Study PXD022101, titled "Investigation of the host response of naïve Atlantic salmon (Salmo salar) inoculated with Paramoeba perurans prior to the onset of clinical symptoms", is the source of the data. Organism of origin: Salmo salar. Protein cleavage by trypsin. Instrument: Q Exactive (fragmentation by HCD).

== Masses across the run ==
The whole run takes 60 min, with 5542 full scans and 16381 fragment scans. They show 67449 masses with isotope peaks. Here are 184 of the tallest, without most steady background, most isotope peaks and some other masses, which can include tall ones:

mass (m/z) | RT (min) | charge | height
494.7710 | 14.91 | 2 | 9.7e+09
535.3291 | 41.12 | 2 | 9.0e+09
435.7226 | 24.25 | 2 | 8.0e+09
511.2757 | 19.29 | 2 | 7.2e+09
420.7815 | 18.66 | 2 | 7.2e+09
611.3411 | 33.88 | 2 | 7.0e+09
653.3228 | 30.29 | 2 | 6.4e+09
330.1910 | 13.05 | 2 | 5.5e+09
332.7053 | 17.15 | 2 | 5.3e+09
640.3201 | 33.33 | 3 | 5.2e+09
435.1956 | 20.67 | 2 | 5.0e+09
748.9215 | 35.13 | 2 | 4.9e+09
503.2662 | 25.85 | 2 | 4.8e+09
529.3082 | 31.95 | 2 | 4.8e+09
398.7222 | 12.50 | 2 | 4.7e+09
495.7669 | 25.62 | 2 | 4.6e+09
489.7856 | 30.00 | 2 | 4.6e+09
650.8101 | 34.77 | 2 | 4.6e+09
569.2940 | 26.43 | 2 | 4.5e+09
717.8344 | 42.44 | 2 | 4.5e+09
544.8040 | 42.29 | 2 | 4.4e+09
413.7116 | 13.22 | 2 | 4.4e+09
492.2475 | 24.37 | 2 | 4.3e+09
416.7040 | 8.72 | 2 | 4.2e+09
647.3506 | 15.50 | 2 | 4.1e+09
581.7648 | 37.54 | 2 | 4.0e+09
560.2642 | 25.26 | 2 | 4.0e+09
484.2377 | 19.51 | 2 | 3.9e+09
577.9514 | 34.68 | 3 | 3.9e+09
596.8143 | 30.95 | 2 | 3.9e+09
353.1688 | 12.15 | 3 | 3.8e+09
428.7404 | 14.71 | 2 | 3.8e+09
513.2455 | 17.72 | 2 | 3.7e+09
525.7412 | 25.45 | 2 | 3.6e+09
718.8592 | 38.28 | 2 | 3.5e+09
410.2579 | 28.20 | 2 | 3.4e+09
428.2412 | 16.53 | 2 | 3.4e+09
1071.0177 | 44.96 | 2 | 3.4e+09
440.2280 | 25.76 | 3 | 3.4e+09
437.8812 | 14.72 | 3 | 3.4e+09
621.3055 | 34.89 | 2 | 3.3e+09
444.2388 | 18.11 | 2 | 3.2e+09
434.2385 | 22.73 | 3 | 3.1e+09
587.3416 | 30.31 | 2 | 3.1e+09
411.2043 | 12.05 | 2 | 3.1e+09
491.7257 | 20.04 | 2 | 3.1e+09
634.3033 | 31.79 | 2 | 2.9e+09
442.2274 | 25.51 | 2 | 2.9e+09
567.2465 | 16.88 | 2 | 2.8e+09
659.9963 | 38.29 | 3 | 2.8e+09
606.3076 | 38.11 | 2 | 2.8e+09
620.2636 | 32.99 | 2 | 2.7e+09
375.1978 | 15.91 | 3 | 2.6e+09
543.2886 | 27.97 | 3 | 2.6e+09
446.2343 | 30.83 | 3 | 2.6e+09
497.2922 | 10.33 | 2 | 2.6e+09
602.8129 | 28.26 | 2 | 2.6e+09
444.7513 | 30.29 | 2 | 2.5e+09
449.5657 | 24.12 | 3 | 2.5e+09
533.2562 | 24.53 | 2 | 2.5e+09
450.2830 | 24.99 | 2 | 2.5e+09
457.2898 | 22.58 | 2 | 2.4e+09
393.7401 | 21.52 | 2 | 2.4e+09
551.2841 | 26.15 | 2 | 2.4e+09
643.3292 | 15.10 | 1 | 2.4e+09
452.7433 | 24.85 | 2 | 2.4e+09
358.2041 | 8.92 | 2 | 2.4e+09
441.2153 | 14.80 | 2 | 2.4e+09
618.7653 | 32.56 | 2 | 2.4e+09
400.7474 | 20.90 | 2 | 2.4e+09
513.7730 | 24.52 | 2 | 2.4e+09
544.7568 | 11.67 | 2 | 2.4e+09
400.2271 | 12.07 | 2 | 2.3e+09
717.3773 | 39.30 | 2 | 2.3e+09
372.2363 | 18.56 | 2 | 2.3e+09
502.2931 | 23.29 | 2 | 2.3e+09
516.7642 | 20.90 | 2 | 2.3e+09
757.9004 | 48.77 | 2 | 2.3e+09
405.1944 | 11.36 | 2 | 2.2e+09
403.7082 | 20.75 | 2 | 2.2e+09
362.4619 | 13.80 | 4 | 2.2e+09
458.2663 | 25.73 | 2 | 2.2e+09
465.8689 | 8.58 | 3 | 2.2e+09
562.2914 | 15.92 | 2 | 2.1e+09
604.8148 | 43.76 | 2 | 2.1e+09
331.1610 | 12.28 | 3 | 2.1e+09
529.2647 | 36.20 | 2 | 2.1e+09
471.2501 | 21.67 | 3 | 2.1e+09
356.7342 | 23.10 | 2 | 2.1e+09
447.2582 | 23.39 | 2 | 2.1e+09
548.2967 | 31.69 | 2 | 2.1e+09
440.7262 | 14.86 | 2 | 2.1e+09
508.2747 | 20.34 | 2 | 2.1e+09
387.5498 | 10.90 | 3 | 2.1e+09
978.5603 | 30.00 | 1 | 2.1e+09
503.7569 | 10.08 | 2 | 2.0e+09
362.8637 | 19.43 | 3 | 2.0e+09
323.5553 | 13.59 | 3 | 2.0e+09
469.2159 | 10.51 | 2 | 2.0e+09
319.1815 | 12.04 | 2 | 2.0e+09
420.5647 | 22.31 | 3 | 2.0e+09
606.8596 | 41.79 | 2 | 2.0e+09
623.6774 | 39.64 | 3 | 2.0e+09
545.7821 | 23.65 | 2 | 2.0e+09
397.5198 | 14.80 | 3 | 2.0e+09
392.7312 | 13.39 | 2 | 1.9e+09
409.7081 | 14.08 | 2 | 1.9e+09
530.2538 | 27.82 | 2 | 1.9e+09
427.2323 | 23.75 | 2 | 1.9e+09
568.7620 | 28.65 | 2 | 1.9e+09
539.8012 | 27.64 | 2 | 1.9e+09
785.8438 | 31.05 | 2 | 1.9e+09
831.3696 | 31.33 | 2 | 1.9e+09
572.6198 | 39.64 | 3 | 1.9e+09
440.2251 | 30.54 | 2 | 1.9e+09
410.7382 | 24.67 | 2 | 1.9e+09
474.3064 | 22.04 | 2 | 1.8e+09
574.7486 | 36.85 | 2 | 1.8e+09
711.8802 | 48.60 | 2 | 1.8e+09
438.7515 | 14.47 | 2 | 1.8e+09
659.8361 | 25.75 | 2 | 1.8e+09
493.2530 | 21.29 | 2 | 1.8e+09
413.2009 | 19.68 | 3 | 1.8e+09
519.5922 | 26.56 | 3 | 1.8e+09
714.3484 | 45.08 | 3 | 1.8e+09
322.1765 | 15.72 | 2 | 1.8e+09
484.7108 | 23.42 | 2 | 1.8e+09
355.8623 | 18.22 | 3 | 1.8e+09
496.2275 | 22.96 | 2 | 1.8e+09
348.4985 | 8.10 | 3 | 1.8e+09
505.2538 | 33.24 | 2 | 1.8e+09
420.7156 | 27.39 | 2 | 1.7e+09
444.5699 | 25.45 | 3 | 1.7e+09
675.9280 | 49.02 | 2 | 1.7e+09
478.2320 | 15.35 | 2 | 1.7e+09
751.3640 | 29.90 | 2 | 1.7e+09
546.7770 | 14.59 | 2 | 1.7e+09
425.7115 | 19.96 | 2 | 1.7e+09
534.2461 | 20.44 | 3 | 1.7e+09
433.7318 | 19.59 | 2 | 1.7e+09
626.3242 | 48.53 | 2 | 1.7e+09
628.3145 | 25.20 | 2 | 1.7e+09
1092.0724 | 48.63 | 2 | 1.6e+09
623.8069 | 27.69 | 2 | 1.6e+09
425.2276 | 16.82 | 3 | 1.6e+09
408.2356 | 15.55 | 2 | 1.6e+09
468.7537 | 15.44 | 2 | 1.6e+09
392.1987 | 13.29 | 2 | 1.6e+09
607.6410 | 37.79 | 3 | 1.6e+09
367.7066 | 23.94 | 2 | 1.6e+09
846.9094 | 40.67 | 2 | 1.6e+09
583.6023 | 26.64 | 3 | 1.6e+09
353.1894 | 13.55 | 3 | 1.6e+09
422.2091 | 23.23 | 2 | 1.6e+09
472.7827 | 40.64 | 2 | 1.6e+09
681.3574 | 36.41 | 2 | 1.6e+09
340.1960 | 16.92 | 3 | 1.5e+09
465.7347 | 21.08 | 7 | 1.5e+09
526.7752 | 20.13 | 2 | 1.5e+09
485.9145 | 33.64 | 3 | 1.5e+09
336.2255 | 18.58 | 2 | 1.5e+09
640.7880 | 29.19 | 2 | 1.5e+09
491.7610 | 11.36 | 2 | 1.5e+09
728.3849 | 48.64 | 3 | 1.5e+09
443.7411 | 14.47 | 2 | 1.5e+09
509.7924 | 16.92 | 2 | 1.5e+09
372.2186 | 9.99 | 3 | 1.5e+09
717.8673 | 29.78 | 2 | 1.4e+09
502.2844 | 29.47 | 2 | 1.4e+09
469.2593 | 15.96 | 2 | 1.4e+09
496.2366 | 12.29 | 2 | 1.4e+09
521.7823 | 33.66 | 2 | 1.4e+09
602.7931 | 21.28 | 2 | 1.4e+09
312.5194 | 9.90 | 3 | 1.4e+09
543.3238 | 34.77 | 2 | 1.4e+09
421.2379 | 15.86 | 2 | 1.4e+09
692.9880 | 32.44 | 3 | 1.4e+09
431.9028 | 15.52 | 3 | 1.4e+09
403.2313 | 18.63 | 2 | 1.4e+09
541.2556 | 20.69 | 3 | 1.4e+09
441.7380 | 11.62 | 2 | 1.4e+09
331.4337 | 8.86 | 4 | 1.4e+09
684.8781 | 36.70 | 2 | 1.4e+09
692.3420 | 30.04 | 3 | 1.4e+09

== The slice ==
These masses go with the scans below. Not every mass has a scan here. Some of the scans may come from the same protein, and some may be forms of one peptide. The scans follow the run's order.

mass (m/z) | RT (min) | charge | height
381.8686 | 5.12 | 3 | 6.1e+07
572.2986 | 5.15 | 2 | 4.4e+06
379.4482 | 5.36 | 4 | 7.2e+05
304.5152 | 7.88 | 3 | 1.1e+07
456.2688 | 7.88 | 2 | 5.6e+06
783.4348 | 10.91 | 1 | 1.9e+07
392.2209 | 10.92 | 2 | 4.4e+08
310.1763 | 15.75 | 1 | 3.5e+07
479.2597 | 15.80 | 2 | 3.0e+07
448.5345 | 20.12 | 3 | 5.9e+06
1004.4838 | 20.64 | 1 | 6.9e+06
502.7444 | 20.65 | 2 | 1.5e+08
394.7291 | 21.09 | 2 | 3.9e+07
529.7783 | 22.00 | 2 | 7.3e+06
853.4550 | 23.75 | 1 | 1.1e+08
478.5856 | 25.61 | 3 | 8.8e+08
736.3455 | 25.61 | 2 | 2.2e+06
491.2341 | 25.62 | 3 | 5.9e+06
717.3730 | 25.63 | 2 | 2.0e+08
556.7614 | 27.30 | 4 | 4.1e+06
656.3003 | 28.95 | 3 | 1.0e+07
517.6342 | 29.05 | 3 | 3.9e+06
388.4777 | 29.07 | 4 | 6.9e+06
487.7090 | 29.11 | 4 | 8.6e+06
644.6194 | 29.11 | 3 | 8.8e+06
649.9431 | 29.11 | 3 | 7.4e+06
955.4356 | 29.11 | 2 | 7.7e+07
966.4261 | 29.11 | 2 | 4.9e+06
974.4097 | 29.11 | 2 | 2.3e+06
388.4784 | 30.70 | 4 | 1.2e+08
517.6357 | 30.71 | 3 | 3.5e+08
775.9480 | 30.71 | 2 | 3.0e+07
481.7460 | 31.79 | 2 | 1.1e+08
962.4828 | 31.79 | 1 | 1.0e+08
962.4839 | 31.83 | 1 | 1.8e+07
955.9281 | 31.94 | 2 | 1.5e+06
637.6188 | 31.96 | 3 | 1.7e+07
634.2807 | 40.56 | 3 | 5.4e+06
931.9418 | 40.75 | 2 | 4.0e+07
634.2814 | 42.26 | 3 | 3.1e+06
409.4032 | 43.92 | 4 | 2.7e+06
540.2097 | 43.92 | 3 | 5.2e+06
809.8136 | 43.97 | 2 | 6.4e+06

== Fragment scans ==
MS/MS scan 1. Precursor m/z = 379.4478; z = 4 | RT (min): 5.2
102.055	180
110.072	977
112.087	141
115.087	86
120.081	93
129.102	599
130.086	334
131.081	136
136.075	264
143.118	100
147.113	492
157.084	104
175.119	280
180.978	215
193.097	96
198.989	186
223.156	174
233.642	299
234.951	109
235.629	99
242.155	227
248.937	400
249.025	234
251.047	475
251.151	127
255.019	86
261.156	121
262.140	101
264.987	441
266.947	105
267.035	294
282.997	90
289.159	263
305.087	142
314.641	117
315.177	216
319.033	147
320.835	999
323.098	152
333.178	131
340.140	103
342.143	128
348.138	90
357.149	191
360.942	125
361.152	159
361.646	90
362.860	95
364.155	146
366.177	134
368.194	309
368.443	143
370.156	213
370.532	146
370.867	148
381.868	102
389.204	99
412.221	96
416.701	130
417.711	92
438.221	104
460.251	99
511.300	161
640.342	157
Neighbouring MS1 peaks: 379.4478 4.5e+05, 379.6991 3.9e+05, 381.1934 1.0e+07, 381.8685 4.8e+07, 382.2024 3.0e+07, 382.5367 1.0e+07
Ranked matches:
#1 GTRPVEHGYK[Carbamidomethyl]ADK | 65%
#2 GTRPVEH[Carbamidomethyl]GYKADK | 5%
#3 anything else | 30%
Peak labels (first sequence): [(102.06, "E immonium"), (110.07, "H immonium"), (112.09, "R-NH3 immonium"), (129.10, "y1-H2O"), (130.09, "y1-NH3"), (131.08, "a2"), (136.08, "Y immonium"), (147.11, "y1"), (262.14, "y2"), (315.18, "b3"), (333.18, "y3"), (366.18, "VEH internal"), (389.20, "b7^2+"), (417.71, "b8^2+"), (438.22, "y7^2+"), (511.30, "b5"), (640.34, "b6")]

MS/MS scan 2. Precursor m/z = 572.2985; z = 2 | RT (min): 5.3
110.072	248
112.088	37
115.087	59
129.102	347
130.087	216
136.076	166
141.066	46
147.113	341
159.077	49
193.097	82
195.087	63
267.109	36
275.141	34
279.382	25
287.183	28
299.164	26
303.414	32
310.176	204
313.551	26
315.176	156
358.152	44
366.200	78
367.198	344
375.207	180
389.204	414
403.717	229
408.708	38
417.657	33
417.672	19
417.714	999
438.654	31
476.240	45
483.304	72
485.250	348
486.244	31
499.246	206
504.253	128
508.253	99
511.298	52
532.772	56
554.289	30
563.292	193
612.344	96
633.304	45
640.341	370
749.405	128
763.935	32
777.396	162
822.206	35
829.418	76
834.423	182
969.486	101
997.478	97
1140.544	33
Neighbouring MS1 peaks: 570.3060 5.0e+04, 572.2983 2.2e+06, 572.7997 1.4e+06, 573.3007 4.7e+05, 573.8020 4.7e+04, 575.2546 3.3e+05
Ranked matches:
#1 GTRPVEHGYK | 99%
Peak labels: [(110.07, "H immonium"), (112.09, "R-NH3 immonium"), (129.10, "y1-H2O"), (130.09, "y1-NH3"), (136.08, "Y immonium"), (141.07, "b2-H2O"), (147.11, "y1"), (159.08, "b2"), (195.09, "HG internal"), (267.11, "EH internal"), (287.18, "a3"), (310.18, "y2"), (315.18, "b3"), (358.15, "HGY internal"), (367.20, "y3"), (389.20, "b7^2+"), (408.71, "b8-H2O^2+"), (417.71, "b8^2+"), (483.30, "a5"), (486.24, "y4-H2O"), (499.25, "b9^2+"), (504.25, "y4"), (511.30, "b5"), (563.29, "parent-H2O^2+"), (612.34, "a6"), (633.30, "y5"), (640.34, "b6"), (749.41, "a7"), (777.40, "b7"), (829.42, "y7"), (834.42, "b8"), (969.49, "a9"), (997.48, "b9")]

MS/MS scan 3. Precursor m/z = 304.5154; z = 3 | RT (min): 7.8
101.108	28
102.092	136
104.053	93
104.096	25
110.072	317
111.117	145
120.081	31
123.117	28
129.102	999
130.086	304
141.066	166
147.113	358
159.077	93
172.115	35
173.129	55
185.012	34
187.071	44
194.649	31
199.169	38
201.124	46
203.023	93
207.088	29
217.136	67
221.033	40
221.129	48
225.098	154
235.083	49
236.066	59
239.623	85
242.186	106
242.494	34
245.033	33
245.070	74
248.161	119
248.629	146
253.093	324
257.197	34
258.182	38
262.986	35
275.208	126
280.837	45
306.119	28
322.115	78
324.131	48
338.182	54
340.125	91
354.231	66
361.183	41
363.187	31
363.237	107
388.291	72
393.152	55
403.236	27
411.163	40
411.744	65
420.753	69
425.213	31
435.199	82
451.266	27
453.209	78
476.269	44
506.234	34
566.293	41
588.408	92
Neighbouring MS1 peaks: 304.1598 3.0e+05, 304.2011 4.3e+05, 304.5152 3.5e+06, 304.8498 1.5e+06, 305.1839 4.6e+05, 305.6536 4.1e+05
Ranked matches:
#1 ADHSLLKK | 99%
Peak labels: [(101.11, "K immonium"), (110.07, "H immonium"), (129.10, "y1-H2O"), (130.09, "y1-NH3"), (147.11, "y1"), (159.08, "a2"), (187.07, "b2"), (194.65, "y3^2+"), (242.49, "y6^3+"), (257.20, "y2-H2O"), (258.18, "y2-NH3"), (275.21, "y2"), (280.84, "y7^3+"), (306.12, "b3-H2O"), (322.12, "DHS-H2O internal"), (324.13, "b3"), (338.18, "HSL internal"), (340.13, "DHS internal"), (354.23, "y6-H2O^2+"), (363.24, "y6^2+"), (388.29, "y3"), (393.15, "b4-H2O"), (411.16, "b4"), (411.74, "y7-H2O^2+"), (420.75, "y7^2+"), (451.27, "HSLL internal"), (453.21, "DHSL internal"), (506.23, "b5-H2O"), (588.41, "y5")]

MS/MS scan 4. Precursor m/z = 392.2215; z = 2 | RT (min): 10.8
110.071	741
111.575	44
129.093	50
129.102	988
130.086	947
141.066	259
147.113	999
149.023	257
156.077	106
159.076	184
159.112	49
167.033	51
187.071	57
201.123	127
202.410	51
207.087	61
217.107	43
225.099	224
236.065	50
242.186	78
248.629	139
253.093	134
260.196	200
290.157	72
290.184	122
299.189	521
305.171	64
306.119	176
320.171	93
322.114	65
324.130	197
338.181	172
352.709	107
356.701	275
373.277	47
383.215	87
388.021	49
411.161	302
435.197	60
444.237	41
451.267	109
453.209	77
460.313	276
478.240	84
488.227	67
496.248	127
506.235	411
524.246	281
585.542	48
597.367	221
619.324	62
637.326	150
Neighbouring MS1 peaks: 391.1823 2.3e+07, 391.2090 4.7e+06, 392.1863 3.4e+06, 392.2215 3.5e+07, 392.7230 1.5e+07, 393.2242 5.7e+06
Against scan 3, this peptide measures about 128.10 Da lighter. Recurring here: scan 3's b2, b3, b4 and y1. Moved by the same mass, divided by the ion's charge: that scan's y3 to 260.20 (y2 here), y5 to 460.31 (y4 here), y6^2+ to 299.19 (y5^2+ here), y7^2+ to 356.70 (y6^2+ here).
Ranked matches:
#1 ADHSLLK | 99%
Peak labels: [(110.07, "H immonium"), (129.10, "y1-H2O"), (130.09, "y1-NH3"), (147.11, "y1"), (159.08, "a2"), (187.07, "b2"), (201.12, "SL internal"), (207.09, "HS-H2O internal"), (225.10, "HS internal"), (242.19, "y2-H2O"), (253.09, "DH internal"), (260.20, "y2"), (290.18, "y5-H2O^2+"), (299.19, "y5^2+"), (306.12, "b3-H2O"), (320.17, "HSL-H2O internal"), (324.13, "b3"), (338.18, "HSL internal"), (356.70, "y6^2+"), (373.28, "y3"), (383.22, "parent-H2O^2+"), (411.16, "b4"), (451.27, "HSLL internal"), (453.21, "DHSL internal"), (460.31, "y4"), (496.25, "a5"), (506.24, "b5-H2O"), (524.25, "b5"), (597.37, "y5"), (619.32, "b6-H2O"), (637.33, "b6")]

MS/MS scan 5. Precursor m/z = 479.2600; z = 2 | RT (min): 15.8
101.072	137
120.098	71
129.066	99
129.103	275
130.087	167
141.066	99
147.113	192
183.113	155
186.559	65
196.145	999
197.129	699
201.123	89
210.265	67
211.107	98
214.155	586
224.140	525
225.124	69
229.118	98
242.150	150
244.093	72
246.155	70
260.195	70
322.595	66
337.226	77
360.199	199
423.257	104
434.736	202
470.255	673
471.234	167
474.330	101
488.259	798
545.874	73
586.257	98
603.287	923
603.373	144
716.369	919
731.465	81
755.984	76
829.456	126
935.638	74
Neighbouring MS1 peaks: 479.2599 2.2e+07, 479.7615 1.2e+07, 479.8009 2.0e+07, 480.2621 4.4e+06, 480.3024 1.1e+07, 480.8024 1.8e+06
Ranked matches:
#1 QLLDQNRA | 99%
Peak labels: [(101.07, "a1"), (201.12, "LD-CO internal"), (214.16, "a2"), (224.14, "b2-H2O"), (225.12, "b2-NH3"), (229.12, "LD internal"), (242.15, "b2"), (244.09, "DQ internal"), (246.16, "y2"), (337.23, "b3-H2O"), (360.20, "y3"), (434.74, "b7^2+"), (470.26, "b4"), (471.23, "y4-NH3"), (488.26, "y4"), (586.26, "y5-NH3"), (603.29, "y5"), (716.37, "y6"), (829.46, "y7")]

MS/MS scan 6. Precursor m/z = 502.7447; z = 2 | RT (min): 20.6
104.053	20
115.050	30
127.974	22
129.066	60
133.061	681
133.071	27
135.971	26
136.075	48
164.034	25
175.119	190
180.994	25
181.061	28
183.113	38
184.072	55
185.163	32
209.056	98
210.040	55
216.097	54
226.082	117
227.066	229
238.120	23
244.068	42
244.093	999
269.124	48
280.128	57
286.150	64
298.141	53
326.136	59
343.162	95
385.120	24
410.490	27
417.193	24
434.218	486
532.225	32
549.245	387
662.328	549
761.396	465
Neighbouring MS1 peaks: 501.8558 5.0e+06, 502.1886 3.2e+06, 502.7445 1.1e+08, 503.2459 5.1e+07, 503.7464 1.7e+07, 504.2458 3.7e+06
Ranked matches:
#1 DQVIDMQR | 99%
Peak labels: [(104.05, "M immonium"), (175.12, "y1"), (216.10, "a2"), (226.08, "b2-H2O"), (227.07, "b2-NH3"), (244.09, "b2"), (286.15, "y2-NH3"), (326.14, "b3-NH3"), (343.16, "b3"), (417.19, "y3-NH3"), (434.22, "y3"), (549.25, "y4"), (662.33, "y5"), (761.40, "y6")]

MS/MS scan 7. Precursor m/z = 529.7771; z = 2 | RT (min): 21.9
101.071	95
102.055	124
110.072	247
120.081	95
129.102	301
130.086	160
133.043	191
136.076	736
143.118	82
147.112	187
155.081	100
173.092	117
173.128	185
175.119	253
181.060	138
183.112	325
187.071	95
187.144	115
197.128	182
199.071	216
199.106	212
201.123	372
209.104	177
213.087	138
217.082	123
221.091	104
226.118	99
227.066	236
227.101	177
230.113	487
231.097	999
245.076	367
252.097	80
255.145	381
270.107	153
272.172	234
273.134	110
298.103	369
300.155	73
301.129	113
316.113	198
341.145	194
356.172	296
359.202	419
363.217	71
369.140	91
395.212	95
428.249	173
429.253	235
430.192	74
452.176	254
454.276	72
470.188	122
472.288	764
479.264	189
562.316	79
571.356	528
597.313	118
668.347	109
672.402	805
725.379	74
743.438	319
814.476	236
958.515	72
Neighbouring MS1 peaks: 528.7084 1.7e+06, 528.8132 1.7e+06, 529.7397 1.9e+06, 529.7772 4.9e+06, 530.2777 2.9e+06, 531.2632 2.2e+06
Ranked matches:
#1 EDAATVLSPR | 99%
Peak labels: [(102.06, "a1"), (175.12, "y1"), (217.08, "a2"), (227.07, "b2-H2O"), (245.08, "b2"), (255.15, "y2-NH3"), (272.17, "y2"), (298.10, "b3-H2O"), (316.11, "b3"), (359.20, "y3"), (363.22, "y7-H2O^2+"), (369.14, "b4-H2O"), (454.28, "y4-H2O"), (470.19, "b5-H2O"), (472.29, "y4"), (571.36, "y5"), (672.40, "y6"), (743.44, "y7"), (814.48, "y8")]

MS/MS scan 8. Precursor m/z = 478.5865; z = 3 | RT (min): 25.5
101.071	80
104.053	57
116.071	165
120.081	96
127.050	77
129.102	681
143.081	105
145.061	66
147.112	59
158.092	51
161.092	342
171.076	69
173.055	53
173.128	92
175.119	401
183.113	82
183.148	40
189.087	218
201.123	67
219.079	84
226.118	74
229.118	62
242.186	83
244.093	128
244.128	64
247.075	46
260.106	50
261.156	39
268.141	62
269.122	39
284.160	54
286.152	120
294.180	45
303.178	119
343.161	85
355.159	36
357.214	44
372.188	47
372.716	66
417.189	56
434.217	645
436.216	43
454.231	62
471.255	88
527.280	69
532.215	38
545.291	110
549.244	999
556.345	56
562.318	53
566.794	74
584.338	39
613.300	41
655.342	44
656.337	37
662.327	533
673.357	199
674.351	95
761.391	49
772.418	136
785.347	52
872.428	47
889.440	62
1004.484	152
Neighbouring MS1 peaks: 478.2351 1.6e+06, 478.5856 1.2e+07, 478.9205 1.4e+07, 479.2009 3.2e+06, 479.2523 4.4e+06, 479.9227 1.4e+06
Against scan 6, the neutral mass is about 429.26 Da heavier. The peaks in common include that scan's y1, y3, y4, y5 and y6. Shifted by that mass: scan 6's b2 to 673.36 (b6 here), b3 to 772.42 (b7 here).
Ranked matches:
#1 TSIKDQVIDMQR | 99%
Peak labels: [(101.07, "Q immonium"), (104.05, "M immonium"), (158.09, "y1-NH3"), (161.09, "a2"), (171.08, "b2-H2O"), (173.13, "SI-CO internal"), (175.12, "y1"), (183.11, "SI-H2O internal"), (189.09, "b2"), (201.12, "SI internal"), (219.08, "DM-CO internal"), (229.12, "ID internal"), (242.19, "IK internal"), (244.09, "DQ internal"), (244.13, "KD internal"), (247.08, "DM internal"), (260.11, "MQ internal"), (284.16, "b3-H2O"), (286.15, "y2-NH3"), (303.18, "y2"), (343.16, "DQV internal"), (357.21, "IKD internal"), (372.19, "KDQ internal"), (417.19, "y3-NH3"), (434.22, "y3"), (471.26, "KDQV internal"), (527.28, "b5-H2O"), (532.22, "y4-NH3"), (545.29, "b5"), (549.24, "y4"), (566.79, "y9^2+"), (655.34, "b6-H2O"), (662.33, "y5"), (673.36, "b6"), (761.39, "y6"), (772.42, "b7"), (872.43, "y7-NH3"), (1004.48, "y8")]

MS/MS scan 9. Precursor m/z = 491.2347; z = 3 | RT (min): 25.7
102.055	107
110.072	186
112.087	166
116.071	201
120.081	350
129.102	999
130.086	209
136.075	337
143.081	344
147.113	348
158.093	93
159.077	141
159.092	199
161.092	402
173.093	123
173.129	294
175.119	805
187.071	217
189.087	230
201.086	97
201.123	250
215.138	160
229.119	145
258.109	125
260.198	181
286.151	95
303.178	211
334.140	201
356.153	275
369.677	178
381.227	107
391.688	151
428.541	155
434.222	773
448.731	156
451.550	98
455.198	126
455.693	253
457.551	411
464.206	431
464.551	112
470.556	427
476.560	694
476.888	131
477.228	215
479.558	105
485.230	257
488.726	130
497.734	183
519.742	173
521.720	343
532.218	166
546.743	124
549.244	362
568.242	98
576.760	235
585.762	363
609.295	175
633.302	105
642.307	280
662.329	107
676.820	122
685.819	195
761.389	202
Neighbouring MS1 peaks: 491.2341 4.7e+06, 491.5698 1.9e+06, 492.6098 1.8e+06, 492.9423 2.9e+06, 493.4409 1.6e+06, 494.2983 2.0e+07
Relative to scan 8, the neutral mass is about 37.94 Da heavier. The peaks in common include that scan's b2, y1, y2, y3, y4, y5 and y6. Moved by the same mass, divided by the ion's charge: scan 8's y9^2+ to 585.76.
Ranked matches:
#1 TSIKDQVIDMQR, carrying a calcium ion in place of two protons (+37.947 Da) at an undetermined site | 90%
Peak labels: [(112.09, "R-NH3 immonium"), (158.09, "y1-NH3"), (161.09, "a2"), (175.12, "y1"), (189.09, "b2"), (286.15, "y2-NH3"), (303.18, "y2"), (356.15, "b6^2+"), (428.54, "y10^3+"), (434.22, "y3"), (457.55, "y11^3+"), (485.23, "parent-H2O^3+"), (519.74, "b9^2+"), (521.72, "y8^2+"), (532.22, "y4-NH3"), (549.24, "y4"), (585.76, "y9^2+"), (633.30, "y10-H2O^2+"), (642.31, "y10^2+"), (662.33, "y5"), (676.82, "y11-H2O^2+"), (685.82, "y11^2+"), (761.39, "y6")]

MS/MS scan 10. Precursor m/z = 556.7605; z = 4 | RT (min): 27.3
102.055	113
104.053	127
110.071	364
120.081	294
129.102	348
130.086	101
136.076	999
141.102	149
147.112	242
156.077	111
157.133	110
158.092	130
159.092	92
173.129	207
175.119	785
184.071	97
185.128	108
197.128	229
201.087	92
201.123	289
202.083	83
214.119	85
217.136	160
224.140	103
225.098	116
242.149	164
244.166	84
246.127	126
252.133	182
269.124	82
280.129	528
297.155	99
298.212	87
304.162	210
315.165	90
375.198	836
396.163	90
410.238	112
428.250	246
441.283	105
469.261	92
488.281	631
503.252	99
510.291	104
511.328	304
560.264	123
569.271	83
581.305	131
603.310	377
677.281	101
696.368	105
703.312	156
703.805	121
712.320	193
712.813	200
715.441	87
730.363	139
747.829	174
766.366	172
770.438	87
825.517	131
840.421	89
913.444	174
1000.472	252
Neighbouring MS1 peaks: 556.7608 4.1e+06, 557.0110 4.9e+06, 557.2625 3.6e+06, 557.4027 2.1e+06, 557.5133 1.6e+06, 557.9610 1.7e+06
Ranked matches:
#1 EK[Carbamidomethyl]LTSNAGNDHSFYDLAER | 40%
#2 [Carbamidomethyl]-EKLTSNAGNDHSFYDLAER | 30%
#3 anything else | 30%
Peak labels (first sequence): [(102.06, "a1"), (110.07, "H immonium"), (120.08, "F immonium"), (136.08, "Y immonium"), (157.13, "LA-CO internal"), (158.09, "y1-NH3"), (175.12, "y1"), (184.07, "SN-H2O internal"), (185.13, "LA internal"), (201.09, "AE internal"), (202.08, "SN internal"), (225.10, "HS internal"), (297.16, "b2-H2O"), (304.16, "y2"), (315.17, "b2"), (375.20, "y3"), (410.24, "b3-H2O"), (428.25, "b3"), (488.28, "y4"), (560.26, "y9-H2O^2+"), (569.27, "y9^2+"), (603.31, "y5"), (703.31, "y12-H2O^2+"), (703.81, "y12-NH3^2+"), (712.32, "y12^2+"), (730.36, "b6"), (747.83, "y13^2+"), (766.37, "y6"), (840.42, "b8-H2O"), (913.44, "y7"), (1000.47, "y8")]

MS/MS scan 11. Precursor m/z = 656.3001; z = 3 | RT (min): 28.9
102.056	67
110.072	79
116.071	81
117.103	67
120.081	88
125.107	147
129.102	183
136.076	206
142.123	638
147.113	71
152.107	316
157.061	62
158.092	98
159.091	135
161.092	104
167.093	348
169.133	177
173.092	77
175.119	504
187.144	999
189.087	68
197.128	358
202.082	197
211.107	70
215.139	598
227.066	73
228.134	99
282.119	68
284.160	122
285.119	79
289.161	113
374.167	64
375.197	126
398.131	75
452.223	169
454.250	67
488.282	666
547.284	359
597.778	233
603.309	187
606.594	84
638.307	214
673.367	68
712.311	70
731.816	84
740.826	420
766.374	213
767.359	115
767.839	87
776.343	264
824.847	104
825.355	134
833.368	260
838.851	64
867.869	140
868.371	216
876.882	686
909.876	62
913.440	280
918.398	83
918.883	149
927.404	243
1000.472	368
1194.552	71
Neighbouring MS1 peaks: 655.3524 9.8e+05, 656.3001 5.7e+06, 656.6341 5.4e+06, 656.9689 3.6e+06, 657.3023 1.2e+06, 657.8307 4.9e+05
Ranked matches:
#1 LTSNAGNDH[Carbamidomethyl]SFYDLAER | 90%
Peak labels: [(102.06, "E immonium"), (110.07, "H immonium"), (120.08, "F immonium"), (136.08, "Y immonium"), (158.09, "y1-NH3"), (161.09, "TS-CO internal"), (175.12, "y1"), (187.14, "a2"), (189.09, "TS internal"), (197.13, "b2-H2O"), (202.08, "SN internal"), (215.14, "b2"), (282.12, "H[Carbamidomethyl]S internal"), (284.16, "b3-H2O"), (374.17, "TSNA internal"), (375.20, "y3"), (488.28, "y4"), (597.78, "y9^2+"), (603.31, "y5"), (712.31, "y11^2+"), (731.82, "y12-H2O^2+"), (740.83, "y12^2+"), (766.37, "y6"), (776.34, "y13^2+"), (824.85, "y14-NH3^2+"), (825.36, "y14-NH3^2+ 13C"), (833.37, "y14^2+"), (867.87, "y15-H2O^2+"), (868.37, "y15-NH3^2+"), (876.88, "y15^2+"), (913.44, "y7"), (918.40, "y16-H2O^2+"), (918.88, "y16-NH3^2+"), (927.40, "y16^2+"), (1000.47, "y8"), (1194.55, "y9")]

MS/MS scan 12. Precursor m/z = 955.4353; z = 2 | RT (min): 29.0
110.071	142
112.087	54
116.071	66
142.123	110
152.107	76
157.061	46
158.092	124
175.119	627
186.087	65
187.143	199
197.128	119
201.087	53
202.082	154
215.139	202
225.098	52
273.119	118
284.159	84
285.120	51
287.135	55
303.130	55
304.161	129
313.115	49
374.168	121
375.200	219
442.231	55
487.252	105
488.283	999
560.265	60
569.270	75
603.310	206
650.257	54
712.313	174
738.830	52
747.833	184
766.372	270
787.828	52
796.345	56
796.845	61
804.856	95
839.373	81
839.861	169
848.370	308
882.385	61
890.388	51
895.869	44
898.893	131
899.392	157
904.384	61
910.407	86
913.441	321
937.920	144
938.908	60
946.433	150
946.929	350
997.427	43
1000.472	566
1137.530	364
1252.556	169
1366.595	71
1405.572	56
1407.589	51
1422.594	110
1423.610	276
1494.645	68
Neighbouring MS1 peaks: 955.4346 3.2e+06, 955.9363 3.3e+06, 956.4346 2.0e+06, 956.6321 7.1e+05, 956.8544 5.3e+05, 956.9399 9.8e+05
Against scan 11, this peptide measures about 57.02 Da lighter. The peaks in common include scan 11's b2, y1, y3, y4, y5, y6, y7 and y8. Shifted by that mass, divided by the ion's charge: scan 11's y9 to 1137.53, y9^2+ to 569.27, y12^2+ to 712.31, y13^2+ to 747.83, y14^2+ to 804.86.
Ranked matches:
#1 LTSNAGNDHSFYDLAER | 99%
Peak labels: [(110.07, "H immonium"), (112.09, "R-NH3 immonium"), (158.09, "y1-NH3"), (175.12, "y1"), (186.09, "NA internal"), (187.14, "a2"), (197.13, "b2-H2O"), (201.09, "AE internal"), (202.08, "SN internal"), (215.14, "b2"), (225.10, "HS internal"), (273.12, "SNA internal"), (284.16, "b3-H2O"), (285.12, "TSN-H2O internal"), (287.14, "y2-NH3"), (303.13, "TSN internal"), (304.16, "y2"), (374.17, "TSNA internal"), (375.20, "y3"), (487.25, "b5"), (488.28, "y4"), (560.27, "y9-H2O^2+"), (569.27, "y9^2+"), (603.31, "y5"), (712.31, "y12^2+"), (738.83, "y13-H2O^2+"), (747.83, "y13^2+"), (766.37, "y6"), (796.35, "y14-NH3^2+"), (796.85, "y14-NH3^2+ 13C"), (804.86, "y14^2+"), (839.37, "y15-H2O^2+"), (839.86, "y15-NH3^2+"), (848.37, "y15^2+"), (890.39, "y16-NH3^2+"), (898.89, "y16^2+"), (899.39, "y16^2+ 13C"), (910.41, "b9"), (913.44, "y7"), (946.43, "parent-H2O^2+"), (946.93, "parent-NH3^2+"), (997.43, "b10"), (1000.47, "y8"), (1137.53, "y9"), (1252.56, "y10"), (1366.60, "y11"), (1405.57, "b13-NH3"), (1422.59, "b13"), (1423.61, "y12")]

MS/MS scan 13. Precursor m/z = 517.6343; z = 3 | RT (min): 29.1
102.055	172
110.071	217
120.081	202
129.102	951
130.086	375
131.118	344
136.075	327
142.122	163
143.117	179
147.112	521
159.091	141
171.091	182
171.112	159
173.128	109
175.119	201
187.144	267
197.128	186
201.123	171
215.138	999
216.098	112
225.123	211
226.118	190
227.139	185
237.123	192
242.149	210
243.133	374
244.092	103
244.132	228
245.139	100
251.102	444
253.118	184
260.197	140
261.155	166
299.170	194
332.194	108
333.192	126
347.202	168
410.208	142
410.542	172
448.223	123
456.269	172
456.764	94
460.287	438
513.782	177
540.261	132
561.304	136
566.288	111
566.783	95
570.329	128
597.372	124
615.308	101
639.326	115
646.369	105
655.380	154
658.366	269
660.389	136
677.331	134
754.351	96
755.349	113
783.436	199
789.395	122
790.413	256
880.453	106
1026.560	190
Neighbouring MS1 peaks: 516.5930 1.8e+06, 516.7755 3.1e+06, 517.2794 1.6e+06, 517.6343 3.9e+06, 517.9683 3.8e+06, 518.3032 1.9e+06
Compared with scan 4, this peptide measures about 767.45 Da heavier. Shared peaks include scan 4's y1, y2 and y5.
Ranked matches:
#1 IQGLLDKADHSLLK | 99%
Peak labels: [(110.07, "H immonium"), (129.10, "y1-H2O"), (130.09, "y1-NH3"), (147.11, "y1"), (187.14, "y3^2+"), (225.12, "b2-NH3"), (242.15, "b2"), (260.20, "y2"), (299.17, "b3"), (456.27, "y8^2+"), (513.78, "y9^2+"), (570.33, "y10^2+"), (597.37, "y5"), (646.37, "y12-H2O^2+"), (655.38, "y12^2+"), (783.44, "y7"), (1026.56, "y9")]

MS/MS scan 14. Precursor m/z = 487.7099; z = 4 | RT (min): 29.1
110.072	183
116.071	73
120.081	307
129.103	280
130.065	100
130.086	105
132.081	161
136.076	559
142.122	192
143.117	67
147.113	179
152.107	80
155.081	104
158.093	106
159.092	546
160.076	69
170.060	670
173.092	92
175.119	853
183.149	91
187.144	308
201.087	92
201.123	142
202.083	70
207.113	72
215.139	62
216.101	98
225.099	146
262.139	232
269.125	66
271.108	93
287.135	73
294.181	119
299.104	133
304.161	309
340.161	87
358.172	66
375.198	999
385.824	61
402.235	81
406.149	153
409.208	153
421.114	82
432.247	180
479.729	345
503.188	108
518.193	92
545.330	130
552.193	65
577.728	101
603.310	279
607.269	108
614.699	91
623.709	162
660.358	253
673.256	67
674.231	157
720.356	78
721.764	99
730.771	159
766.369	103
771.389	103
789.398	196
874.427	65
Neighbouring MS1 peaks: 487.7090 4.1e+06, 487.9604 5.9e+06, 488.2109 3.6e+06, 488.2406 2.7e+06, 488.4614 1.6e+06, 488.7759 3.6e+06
Compared with scan 11, the neutral mass is about 19.07 Da lighter. Shared peaks include scan 11's b2, y1, y3, y5 and y6.
Ranked matches:
#1 LTSNAGNDHSFYDLAER + a calcium ion in place of two protons (+37.947 Da) (site open) | 90%
Peak labels: [(110.07, "H immonium"), (120.08, "F immonium"), (136.08, "Y immonium"), (158.09, "y1-NH3"), (173.09, "AE-CO internal"), (175.12, "y1"), (187.14, "a2"), (201.09, "AE internal"), (202.08, "SN internal"), (215.14, "b2"), (225.10, "HS internal"), (287.14, "y2-NH3"), (304.16, "y2"), (358.17, "y3-NH3"), (375.20, "y3"), (518.19, "b10^2+"), (603.31, "y5"), (673.26, "b12^2+"), (721.76, "b13-H2O^2+"), (730.77, "b13^2+"), (766.37, "y6")]

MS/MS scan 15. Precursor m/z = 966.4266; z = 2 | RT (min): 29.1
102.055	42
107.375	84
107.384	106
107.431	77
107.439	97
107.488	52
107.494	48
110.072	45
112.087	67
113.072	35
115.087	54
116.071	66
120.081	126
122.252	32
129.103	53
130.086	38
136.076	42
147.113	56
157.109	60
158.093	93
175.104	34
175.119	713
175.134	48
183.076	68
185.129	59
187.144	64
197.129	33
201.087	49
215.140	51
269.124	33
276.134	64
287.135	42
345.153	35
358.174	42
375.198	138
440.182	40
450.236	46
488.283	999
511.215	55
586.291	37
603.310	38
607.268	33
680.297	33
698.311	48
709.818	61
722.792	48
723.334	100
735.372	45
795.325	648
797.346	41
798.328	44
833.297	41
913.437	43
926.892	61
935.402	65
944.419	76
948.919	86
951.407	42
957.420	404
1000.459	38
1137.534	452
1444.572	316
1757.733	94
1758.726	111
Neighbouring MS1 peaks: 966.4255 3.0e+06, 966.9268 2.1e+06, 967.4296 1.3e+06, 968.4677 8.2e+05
Compared with scan 12, the neutral mass is about 21.98 Da heavier. Shared peaks include scan 12's b2, y1, y3, y4, y5, y7 and y9. Shifted by that mass: that scan's b13 to 1444.57.
Ranked matches:
#1 LTSNAGNDHSFYDLAER with a sodium ion in place of a proton (+21.982 Da) (unlocalised) | 90%
Peak labels: [(102.06, "E immonium"), (110.07, "H immonium"), (112.09, "R-NH3 immonium"), (120.08, "F immonium"), (136.08, "Y immonium"), (157.11, "y1-H2O"), (158.09, "y1-NH3"), (175.12, "y1"), (183.08, "AE-H2O internal"), (185.13, "LA internal"), (187.14, "a2"), (197.13, "b2-H2O"), (201.09, "AE internal"), (215.14, "b2"), (287.14, "y2-NH3"), (358.17, "y3-NH3"), (375.20, "y3"), (488.28, "y4"), (603.31, "y5"), (722.79, "b13^2+"), (795.33, "b8"), (913.44, "y7"), (957.42, "parent-H2O^2+"), (1137.53, "y9"), (1444.57, "b13"), (1757.73, "b16"), (1758.73, "b16 13C")]

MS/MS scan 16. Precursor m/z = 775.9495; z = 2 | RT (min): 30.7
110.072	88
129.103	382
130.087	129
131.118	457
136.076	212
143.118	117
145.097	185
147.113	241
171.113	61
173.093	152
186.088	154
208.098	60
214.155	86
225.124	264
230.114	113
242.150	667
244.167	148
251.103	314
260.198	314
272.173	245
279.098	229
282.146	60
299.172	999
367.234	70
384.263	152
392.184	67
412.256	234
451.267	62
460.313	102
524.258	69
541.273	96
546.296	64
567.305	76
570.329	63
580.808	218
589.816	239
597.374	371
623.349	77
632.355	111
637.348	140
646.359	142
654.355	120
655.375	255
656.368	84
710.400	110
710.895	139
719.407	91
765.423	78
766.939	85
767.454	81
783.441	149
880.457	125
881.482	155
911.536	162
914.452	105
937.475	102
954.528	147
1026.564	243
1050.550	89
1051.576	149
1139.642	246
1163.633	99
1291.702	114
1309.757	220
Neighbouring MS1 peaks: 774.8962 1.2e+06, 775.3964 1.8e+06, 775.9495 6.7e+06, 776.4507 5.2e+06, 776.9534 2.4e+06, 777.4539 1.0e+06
Same neutral mass as scan 13, in a different charge state, but 2 min later. Recurring here: that scan's b3, y1, y2, y5, y7, y9, y10^2+ and y12^2+.
Ranked matches:
#1 IQGLLDKADHSLLK | 99%
Peak labels: [(110.07, "H immonium"), (129.10, "y1-H2O"), (130.09, "y1-NH3"), (143.12, "GL-CO internal"), (147.11, "y1"), (171.11, "GL internal"), (186.09, "QG internal"), (214.16, "a2"), (225.12, "b2-NH3"), (242.15, "b2"), (260.20, "y2"), (282.15, "b3-NH3"), (299.17, "b3"), (384.26, "a4"), (412.26, "b4"), (451.27, "HSLL internal"), (460.31, "y4"), (546.30, "b10^2+"), (570.33, "y10^2+"), (580.81, "b11-H2O^2+"), (589.82, "b11^2+"), (597.37, "y5"), (637.35, "b12-H2O^2+"), (646.36, "b12^2+"), (655.38, "y12^2+"), (710.40, "y13-H2O^2+"), (710.90, "y13-NH3^2+"), (719.41, "y13^2+"), (765.42, "y7-H2O"), (766.94, "parent-H2O^2+"), (783.44, "y7"), (911.54, "y8"), (954.53, "b9"), (1026.56, "y9"), (1139.64, "y10"), (1291.70, "b12"), (1309.76, "y12")]

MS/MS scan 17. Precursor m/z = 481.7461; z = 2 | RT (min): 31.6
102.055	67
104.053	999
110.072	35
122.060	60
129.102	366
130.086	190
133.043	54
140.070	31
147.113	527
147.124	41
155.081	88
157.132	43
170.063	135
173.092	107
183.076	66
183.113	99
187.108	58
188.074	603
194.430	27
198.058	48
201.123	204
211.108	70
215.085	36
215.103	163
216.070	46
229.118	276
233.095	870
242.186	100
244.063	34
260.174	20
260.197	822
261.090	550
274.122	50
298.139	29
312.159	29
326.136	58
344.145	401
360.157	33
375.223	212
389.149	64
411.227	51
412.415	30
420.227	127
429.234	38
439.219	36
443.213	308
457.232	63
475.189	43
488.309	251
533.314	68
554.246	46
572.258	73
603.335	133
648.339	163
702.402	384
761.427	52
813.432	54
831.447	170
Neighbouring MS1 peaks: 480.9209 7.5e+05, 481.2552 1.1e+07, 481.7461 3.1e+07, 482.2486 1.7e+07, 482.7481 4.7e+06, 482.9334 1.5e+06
Ranked matches:
#1 MEVDIDIK | 99%
Peak labels: [(102.06, "E immonium"), (104.05, "M immonium"), (129.10, "y1-H2O"), (130.09, "y1-NH3"), (147.11, "y1"), (187.11, "VD-CO internal"), (201.12, "EV-CO internal"), (211.11, "EV-H2O internal"), (215.10, "VD internal"), (229.12, "EV internal"), (233.10, "a2"), (242.19, "y2-H2O"), (260.20, "y2"), (261.09, "b2"), (326.14, "EVD-H2O internal"), (344.15, "EVD internal"), (360.16, "b3"), (375.22, "y3"), (443.21, "VDID internal"), (457.23, "EVDI internal"), (475.19, "b4"), (488.31, "y4"), (603.34, "y5"), (702.40, "y6"), (813.43, "y7-H2O"), (831.45, "y7")]
Further peaks fit a co-eluting peptide: EALDLC[Carbamidomethyl]LK/2 at m/z 481.25, with y3 420.23, y4 533.31, y5 648.34, y6 761.43

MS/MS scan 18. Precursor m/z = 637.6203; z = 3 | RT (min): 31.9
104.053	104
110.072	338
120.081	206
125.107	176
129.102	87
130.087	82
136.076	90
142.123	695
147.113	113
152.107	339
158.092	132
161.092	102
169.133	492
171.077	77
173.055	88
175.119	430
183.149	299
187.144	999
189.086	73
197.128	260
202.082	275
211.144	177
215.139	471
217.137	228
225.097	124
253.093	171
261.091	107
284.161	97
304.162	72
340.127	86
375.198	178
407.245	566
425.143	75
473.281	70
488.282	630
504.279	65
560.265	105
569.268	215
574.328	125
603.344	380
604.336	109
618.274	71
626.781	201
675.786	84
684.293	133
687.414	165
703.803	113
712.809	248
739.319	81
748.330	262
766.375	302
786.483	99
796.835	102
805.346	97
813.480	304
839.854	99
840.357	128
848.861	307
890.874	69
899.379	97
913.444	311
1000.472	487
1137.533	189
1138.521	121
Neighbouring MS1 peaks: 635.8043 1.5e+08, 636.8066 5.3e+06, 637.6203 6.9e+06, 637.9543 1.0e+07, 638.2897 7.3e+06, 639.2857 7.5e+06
Compared with scan 12, the neutral mass is about 0.98 Da heavier. The peaks in common include scan 12's y2, y3, y4, y6, y7, y8, y9 and y9^2+. Shifted by that mass, divided by the ion's charge: scan 12's y12^2+ to 712.81, y13^2+ to 748.33, y14^2+ to 805.35, y15^2+ to 848.86, y16^2+ to 899.38.
Ranked matches:
#1 LTSNAGN[Deamidated]DHSFYDLAER | 98%
Peak labels: [(110.07, "H immonium"), (120.08, "F immonium"), (136.08, "Y immonium"), (158.09, "y1-NH3"), (161.09, "TS-CO internal"), (171.08, "TS-H2O internal"), (173.06, "GN[Deamidated] internal"), (175.12, "y1"), (187.14, "a2"), (189.09, "TS internal"), (197.13, "b2-H2O"), (202.08, "SN internal"), (215.14, "b2"), (225.10, "HS internal"), (253.09, "DH internal"), (284.16, "b3-H2O"), (304.16, "y2"), (340.13, "DHS internal"), (375.20, "y3"), (425.14, "GN[Deamidated]DH internal"), (488.28, "y4"), (560.27, "y9-H2O^2+"), (569.27, "y9^2+"), (618.27, "y10-NH3^2+"), (626.78, "y10^2+"), (675.79, "y11-NH3^2+"), (684.29, "y11^2+"), (703.80, "y12-H2O^2+"), (712.81, "y12^2+"), (739.32, "y13-H2O^2+"), (748.33, "y13^2+"), (766.38, "y6"), (796.84, "y14-NH3^2+"), (805.35, "y14^2+"), (839.85, "y15-H2O^2+"), (840.36, "y15-NH3^2+"), (848.86, "y15^2+"), (890.87, "y16-NH3^2+"), (899.38, "y16^2+"), (913.44, "y7"), (1000.47, "y8"), (1137.53, "y9")]

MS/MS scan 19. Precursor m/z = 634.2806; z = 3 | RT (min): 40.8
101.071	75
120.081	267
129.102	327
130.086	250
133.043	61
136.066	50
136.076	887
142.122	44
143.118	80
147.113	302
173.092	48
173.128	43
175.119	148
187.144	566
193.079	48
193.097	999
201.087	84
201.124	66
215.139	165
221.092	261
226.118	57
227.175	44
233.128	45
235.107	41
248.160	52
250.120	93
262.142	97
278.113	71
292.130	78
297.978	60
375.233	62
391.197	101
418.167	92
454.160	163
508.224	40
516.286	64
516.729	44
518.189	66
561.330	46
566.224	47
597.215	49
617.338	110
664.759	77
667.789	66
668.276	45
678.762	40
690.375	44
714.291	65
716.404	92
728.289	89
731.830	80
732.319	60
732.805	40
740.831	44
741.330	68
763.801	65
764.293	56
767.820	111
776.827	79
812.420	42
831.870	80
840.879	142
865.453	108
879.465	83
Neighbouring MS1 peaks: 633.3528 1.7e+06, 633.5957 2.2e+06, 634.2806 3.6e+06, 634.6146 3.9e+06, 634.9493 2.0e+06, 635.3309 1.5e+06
Ranked matches:
#1 GYAEFSVDQASYVALDK plus a calcium ion in place of two protons (+37.947 Da), site not determined | 40%
#2 anything else | 60%
Peak labels: [(101.07, "Q immonium"), (120.08, "F immonium"), (129.10, "y1-H2O"), (130.09, "y1-NH3"), (136.08, "Y immonium"), (147.11, "y1"), (173.09, "AE-CO internal"), (193.10, "a2"), (201.09, "AE internal"), (221.09, "b2"), (235.11, "YA internal"), (262.14, "y2"), (292.13, "b3"), (690.38, "y6-H2O"), (731.83, "y13-H2O^2+"), (732.32, "y13-NH3^2+"), (740.83, "y13^2+"), (741.33, "y13^2+ 13C"), (831.87, "y15-H2O^2+"), (840.88, "y15^2+")]

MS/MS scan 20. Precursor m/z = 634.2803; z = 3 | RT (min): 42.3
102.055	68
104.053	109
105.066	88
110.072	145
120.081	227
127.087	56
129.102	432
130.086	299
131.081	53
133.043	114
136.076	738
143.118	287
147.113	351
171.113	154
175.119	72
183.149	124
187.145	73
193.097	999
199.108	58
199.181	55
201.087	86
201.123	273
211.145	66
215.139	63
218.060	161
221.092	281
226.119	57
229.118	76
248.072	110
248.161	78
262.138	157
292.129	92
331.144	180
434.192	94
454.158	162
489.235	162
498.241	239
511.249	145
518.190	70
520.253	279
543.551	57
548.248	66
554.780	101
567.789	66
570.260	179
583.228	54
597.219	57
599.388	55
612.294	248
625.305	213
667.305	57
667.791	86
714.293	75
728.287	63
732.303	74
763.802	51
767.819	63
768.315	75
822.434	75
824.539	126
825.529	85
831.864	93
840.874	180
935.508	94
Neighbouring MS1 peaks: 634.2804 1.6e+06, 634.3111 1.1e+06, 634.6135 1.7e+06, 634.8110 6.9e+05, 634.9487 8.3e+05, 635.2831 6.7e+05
Ranked matches:
#1 GYAEFSVDQASYVALDK with a calcium ion in place of two protons (+37.947 Da) (unlocalised) | 40%
#2 anything else | 60%
Peak labels: [(102.06, "E immonium"), (120.08, "F immonium"), (129.10, "y1-H2O"), (130.09, "y1-NH3"), (136.08, "Y immonium"), (147.11, "y1"), (193.10, "a2"), (221.09, "b2"), (262.14, "y2"), (292.13, "b3"), (667.31, "y12^2+"), (831.86, "y15-H2O^2+"), (840.87, "y15^2+")]

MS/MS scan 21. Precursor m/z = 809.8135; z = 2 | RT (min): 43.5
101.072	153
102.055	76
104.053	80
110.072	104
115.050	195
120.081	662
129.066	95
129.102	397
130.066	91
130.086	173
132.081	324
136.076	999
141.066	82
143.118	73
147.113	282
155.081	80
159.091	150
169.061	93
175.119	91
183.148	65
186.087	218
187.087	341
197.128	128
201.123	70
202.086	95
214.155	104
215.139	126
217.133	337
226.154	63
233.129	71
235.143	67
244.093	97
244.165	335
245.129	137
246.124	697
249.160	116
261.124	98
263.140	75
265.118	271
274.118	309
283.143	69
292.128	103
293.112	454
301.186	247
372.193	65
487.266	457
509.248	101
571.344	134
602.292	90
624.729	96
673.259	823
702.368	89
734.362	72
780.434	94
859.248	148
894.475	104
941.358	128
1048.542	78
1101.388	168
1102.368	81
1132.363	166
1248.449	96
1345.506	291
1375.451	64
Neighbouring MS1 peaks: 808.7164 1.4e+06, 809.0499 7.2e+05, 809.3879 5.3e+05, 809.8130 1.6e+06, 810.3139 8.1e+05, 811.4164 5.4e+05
Ranked matches:
#1 SWPFC[Carbamidomethyl]SDDDWGPK with a sodium ion in place of a proton (+21.982 Da); the site is not settled | 90%
Peak labels: [(120.08, "F immonium"), (129.10, "y1-H2O"), (130.09, "y1-NH3"), (147.11, "y1"), (155.08, "GP internal"), (159.09, "W immonium"), (217.13, "PF-CO internal"), (226.15, "y2-H2O"), (244.17, "y2"), (245.13, "PF internal"), (246.12, "a2"), (274.12, "b2"), (301.19, "y3"), (487.27, "y4"), (602.29, "y5"), (624.73, "y10^2+"), (673.26, "y11^2+"), (941.36, "y8"), (1101.39, "y9"), (1132.36, "b9"), (1248.45, "y10"), (1345.51, "y11"), (1375.45, "b11")]

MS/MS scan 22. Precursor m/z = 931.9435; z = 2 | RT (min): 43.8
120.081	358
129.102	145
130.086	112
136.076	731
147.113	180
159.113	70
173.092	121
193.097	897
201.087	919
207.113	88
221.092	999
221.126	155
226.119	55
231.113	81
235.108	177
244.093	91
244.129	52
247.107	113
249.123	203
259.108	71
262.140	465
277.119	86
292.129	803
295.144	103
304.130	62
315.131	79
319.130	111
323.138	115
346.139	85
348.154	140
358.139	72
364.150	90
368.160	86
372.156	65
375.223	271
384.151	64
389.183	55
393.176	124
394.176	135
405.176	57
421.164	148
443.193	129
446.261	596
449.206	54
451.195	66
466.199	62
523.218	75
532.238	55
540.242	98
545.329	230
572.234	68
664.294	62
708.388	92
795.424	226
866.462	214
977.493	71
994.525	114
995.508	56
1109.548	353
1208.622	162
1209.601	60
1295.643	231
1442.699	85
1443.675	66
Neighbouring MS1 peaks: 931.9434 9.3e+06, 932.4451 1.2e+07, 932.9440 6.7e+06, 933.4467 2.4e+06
Ranked matches:
#1 GYAEFSVDQASYVALDK | 99%
Peak labels: [(120.08, "F immonium"), (129.10, "y1-H2O"), (130.09, "y1-NH3"), (136.08, "Y immonium"), (147.11, "y1"), (173.09, "AE-CO internal"), (193.10, "a2"), (201.09, "AE internal"), (207.11, "YA-CO internal"), (221.09, "b2"), (235.11, "YA internal"), (244.09, "DQ internal"), (244.13, "y2-H2O"), (249.12, "EF-CO internal"), (259.11, "EF-H2O internal"), (262.14, "y2"), (277.12, "EF internal"), (292.13, "b3"), (315.13, "DQA internal"), (346.14, "YAE-H2O internal"), (348.15, "AEF internal"), (364.15, "YAE internal"), (375.22, "y3"), (446.26, "y4"), (449.21, "FSVD internal"), (545.33, "y5"), (708.39, "y6"), (795.42, "y7"), (866.46, "y8"), (977.49, "y9-NH3"), (994.53, "y9"), (1109.55, "y10"), (1208.62, "y11"), (1295.64, "y12")]

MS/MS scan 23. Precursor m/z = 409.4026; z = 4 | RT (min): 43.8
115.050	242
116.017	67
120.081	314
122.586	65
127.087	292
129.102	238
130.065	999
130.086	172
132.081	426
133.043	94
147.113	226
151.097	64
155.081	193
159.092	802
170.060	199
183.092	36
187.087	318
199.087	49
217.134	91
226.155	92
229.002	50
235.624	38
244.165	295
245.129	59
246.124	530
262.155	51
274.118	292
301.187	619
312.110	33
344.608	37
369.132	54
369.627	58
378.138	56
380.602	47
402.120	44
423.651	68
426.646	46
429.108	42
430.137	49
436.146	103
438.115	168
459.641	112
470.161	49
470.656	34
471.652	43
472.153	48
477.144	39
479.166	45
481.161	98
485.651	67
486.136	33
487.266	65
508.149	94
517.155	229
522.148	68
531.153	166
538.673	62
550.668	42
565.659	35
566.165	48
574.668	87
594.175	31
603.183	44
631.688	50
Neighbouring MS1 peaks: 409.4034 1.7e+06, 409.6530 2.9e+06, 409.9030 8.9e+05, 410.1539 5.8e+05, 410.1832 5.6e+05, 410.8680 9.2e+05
Compared with scan 21, the neutral mass is about 15.97 Da heavier. Recurring here: scan 21's b2, y1, y2, y3 and y4.
Ranked matches:
#1 SWPFC[Carbamidomethyl]SDDDWGPK, carrying a calcium ion in place of two protons (+37.947 Da) at an undetermined site | 90%
Peak labels: [(120.08, "F immonium"), (122.59, "y2^2+"), (127.09, "GP-CO internal"), (129.10, "y1-H2O"), (130.09, "y1-NH3"), (133.04, "C(cam) immonium"), (147.11, "y1"), (151.10, "y3^2+"), (155.08, "GP internal"), (159.09, "W immonium"), (217.13, "PF-CO internal"), (226.16, "y2-H2O"), (235.62, "y4-NH3^2+"), (244.17, "y2"), (245.13, "PF internal"), (246.12, "a2"), (274.12, "b2"), (301.19, "y3"), (369.13, "y6-H2O^2+"), (369.63, "y6-NH3^2+"), (378.14, "y6^2+"), (426.65, "y7-H2O^2+"), (470.16, "y8-H2O^2+"), (470.66, "y8-NH3^2+"), (479.17, "y8^2+"), (487.27, "y4"), (550.67, "y9-NH3^2+")]

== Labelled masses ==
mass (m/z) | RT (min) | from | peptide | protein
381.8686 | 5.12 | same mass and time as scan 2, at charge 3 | GTRPVEHGYK | Fibrinogen alpha chain (A0A1S3N9Y0)
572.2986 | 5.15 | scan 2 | GTRPVEHGYK | Fibrinogen alpha chain (A0A1S3N9Y0)
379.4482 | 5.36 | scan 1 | GTRPVEHGYK[Carbamidomethyl]ADK (uncertain) | Fibrinogen alpha chain (A0A1S3N9Y0), if the peptide is right
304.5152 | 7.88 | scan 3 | ADHSLLKK | Fibrinogen alpha chain (A0A1S3N9Y0)
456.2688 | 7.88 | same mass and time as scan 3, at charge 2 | ADHSLLKK | Fibrinogen alpha chain (A0A1S3N9Y0)
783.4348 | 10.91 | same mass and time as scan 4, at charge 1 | ADHSLLK | Fibrinogen alpha chain (A0A1S3N9Y0)
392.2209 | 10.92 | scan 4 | ADHSLLK | Fibrinogen alpha chain (A0A1S3N9Y0)
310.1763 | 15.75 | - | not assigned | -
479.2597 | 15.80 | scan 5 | QLLDQNRA | Fibrinogen alpha chain (A0A1S3N9Y0)
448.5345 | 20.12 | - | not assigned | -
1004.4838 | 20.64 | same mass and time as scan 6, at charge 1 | DQVIDMQR | Fibrinogen alpha chain (A0A1S3N9Y0)
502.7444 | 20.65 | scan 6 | DQVIDMQR | Fibrinogen alpha chain (A0A1S3N9Y0)
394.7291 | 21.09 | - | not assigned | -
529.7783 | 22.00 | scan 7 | EDAATVLSPR | Fibrinogen alpha chain (A0A1S3N9Y0)
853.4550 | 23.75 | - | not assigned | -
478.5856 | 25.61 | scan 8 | TSIKDQVIDMQR | Fibrinogen alpha chain (A0A1S3N9Y0)
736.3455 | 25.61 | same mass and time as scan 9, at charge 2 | TSIKDQVIDMQR + a calcium ion in place of two protons (+37.947 Da) (site open) | Fibrinogen alpha chain (A0A1S3N9Y0)
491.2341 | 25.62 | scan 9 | TSIKDQVIDMQR and a calcium ion in place of two protons (+37.947 Da), position not fixed by the fragments | Fibrinogen alpha chain (A0A1S3N9Y0)
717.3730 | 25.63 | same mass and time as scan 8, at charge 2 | TSIKDQVIDMQR | Fibrinogen alpha chain (A0A1S3N9Y0)
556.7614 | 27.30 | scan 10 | EK[Carbamidomethyl]LTSNAGNDHSFYDLAER (only a guess) | Fibrinogen alpha chain (A0A1S3N9Y0), if the peptide is right
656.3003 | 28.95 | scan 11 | LTSNAGNDH[Carbamidomethyl]SFYDLAER | Fibrinogen alpha chain (A0A1S3N9Y0)
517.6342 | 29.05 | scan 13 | IQGLLDKADHSLLK | Fibrinogen alpha chain (A0A1S3N9Y0)
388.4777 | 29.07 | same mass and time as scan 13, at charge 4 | IQGLLDKADHSLLK | Fibrinogen alpha chain (A0A1S3N9Y0)
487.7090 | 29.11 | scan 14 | LTSNAGNDHSFYDLAER with a calcium ion in place of two protons (+37.947 Da); the site is not settled | Fibrinogen alpha chain (A0A1S3N9Y0)
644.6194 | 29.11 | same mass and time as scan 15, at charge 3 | LTSNAGNDHSFYDLAER with a sodium ion in place of a proton (+21.982 Da); the site is not settled | Fibrinogen alpha chain (A0A1S3N9Y0)
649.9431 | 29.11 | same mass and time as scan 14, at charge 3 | LTSNAGNDHSFYDLAER + a calcium ion in place of two protons (+37.947 Da) (site open) | Fibrinogen alpha chain (A0A1S3N9Y0)
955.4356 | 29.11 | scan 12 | LTSNAGNDHSFYDLAER | Fibrinogen alpha chain (A0A1S3N9Y0)
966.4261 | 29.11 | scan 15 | LTSNAGNDHSFYDLAER, carrying a sodium ion in place of a proton (+21.982 Da) at an undetermined site | Fibrinogen alpha chain (A0A1S3N9Y0)
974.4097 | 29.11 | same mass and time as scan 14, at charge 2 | LTSNAGNDHSFYDLAER and a calcium ion in place of two protons (+37.947 Da), position not fixed by the fragments | Fibrinogen alpha chain (A0A1S3N9Y0)
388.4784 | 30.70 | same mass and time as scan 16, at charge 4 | IQGLLDKADHSLLK | Fibrinogen alpha chain (A0A1S3N9Y0)
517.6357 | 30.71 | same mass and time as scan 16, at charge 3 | IQGLLDKADHSLLK | Fibrinogen alpha chain (A0A1S3N9Y0)
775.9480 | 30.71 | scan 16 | IQGLLDKADHSLLK | Fibrinogen alpha chain (A0A1S3N9Y0)
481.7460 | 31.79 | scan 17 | MEVDIDIK | Fibrinogen alpha chain (A0A1S3N9Y0)
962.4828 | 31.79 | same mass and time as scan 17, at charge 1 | MEVDIDIK | Fibrinogen alpha chain (A0A1S3N9Y0)
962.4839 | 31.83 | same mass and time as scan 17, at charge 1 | MEVDIDIK | Fibrinogen alpha chain (A0A1S3N9Y0)
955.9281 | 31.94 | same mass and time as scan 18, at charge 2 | LTSNAGN[Deamidated]DHSFYDLAER | Fibrinogen alpha chain (A0A1S3N9Y0)
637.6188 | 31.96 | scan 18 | LTSNAGN[Deamidated]DHSFYDLAER | Fibrinogen alpha chain (A0A1S3N9Y0)
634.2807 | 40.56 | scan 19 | GYAEFSVDQASYVALDK + a calcium ion in place of two protons (+37.947 Da) (site open) (only a guess) | Fibrinogen alpha chain (A0A1S3N9Y0), if the peptide is right
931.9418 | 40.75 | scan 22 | GYAEFSVDQASYVALDK | Fibrinogen alpha chain (A0A1S3N9Y0)
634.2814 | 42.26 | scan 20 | GYAEFSVDQASYVALDK with a calcium ion in place of two protons (+37.947 Da) (unlocalised) (only a guess) | Fibrinogen alpha chain (A0A1S3N9Y0), if the peptide is right
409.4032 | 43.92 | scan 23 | SWPFC[Carbamidomethyl]SDDDWGPK plus a calcium ion in place of two protons (+37.947 Da), site not determined | Fibrinogen alpha chain (A0A1S3N9Y0)
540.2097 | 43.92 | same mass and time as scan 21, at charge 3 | SWPFC[Carbamidomethyl]SDDDWGPK with a sodium ion in place of a proton (+21.982 Da) (unlocalised) | Fibrinogen alpha chain (A0A1S3N9Y0)
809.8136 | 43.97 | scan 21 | SWPFC[Carbamidomethyl]SDDDWGPK + a sodium ion in place of a proton (+21.982 Da) (site open) | Fibrinogen alpha chain (A0A1S3N9Y0)

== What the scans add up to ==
- Scans 2, 3, 4, 5, 6, 7, 8, 9, 11, 12, 13, 14, 15, 16, 17, 18, 21, 22 and 23: 12 peptides of Fibrinogen alpha chain (LOC106578169, A0A1S3N9Y0). These scans cover residues 20-39, 48-60, 67-81, 87-94, 114-130, 154-173 and 183-199 of its 503 residues. Scans 1, 10, 19 and 20 may belong here too.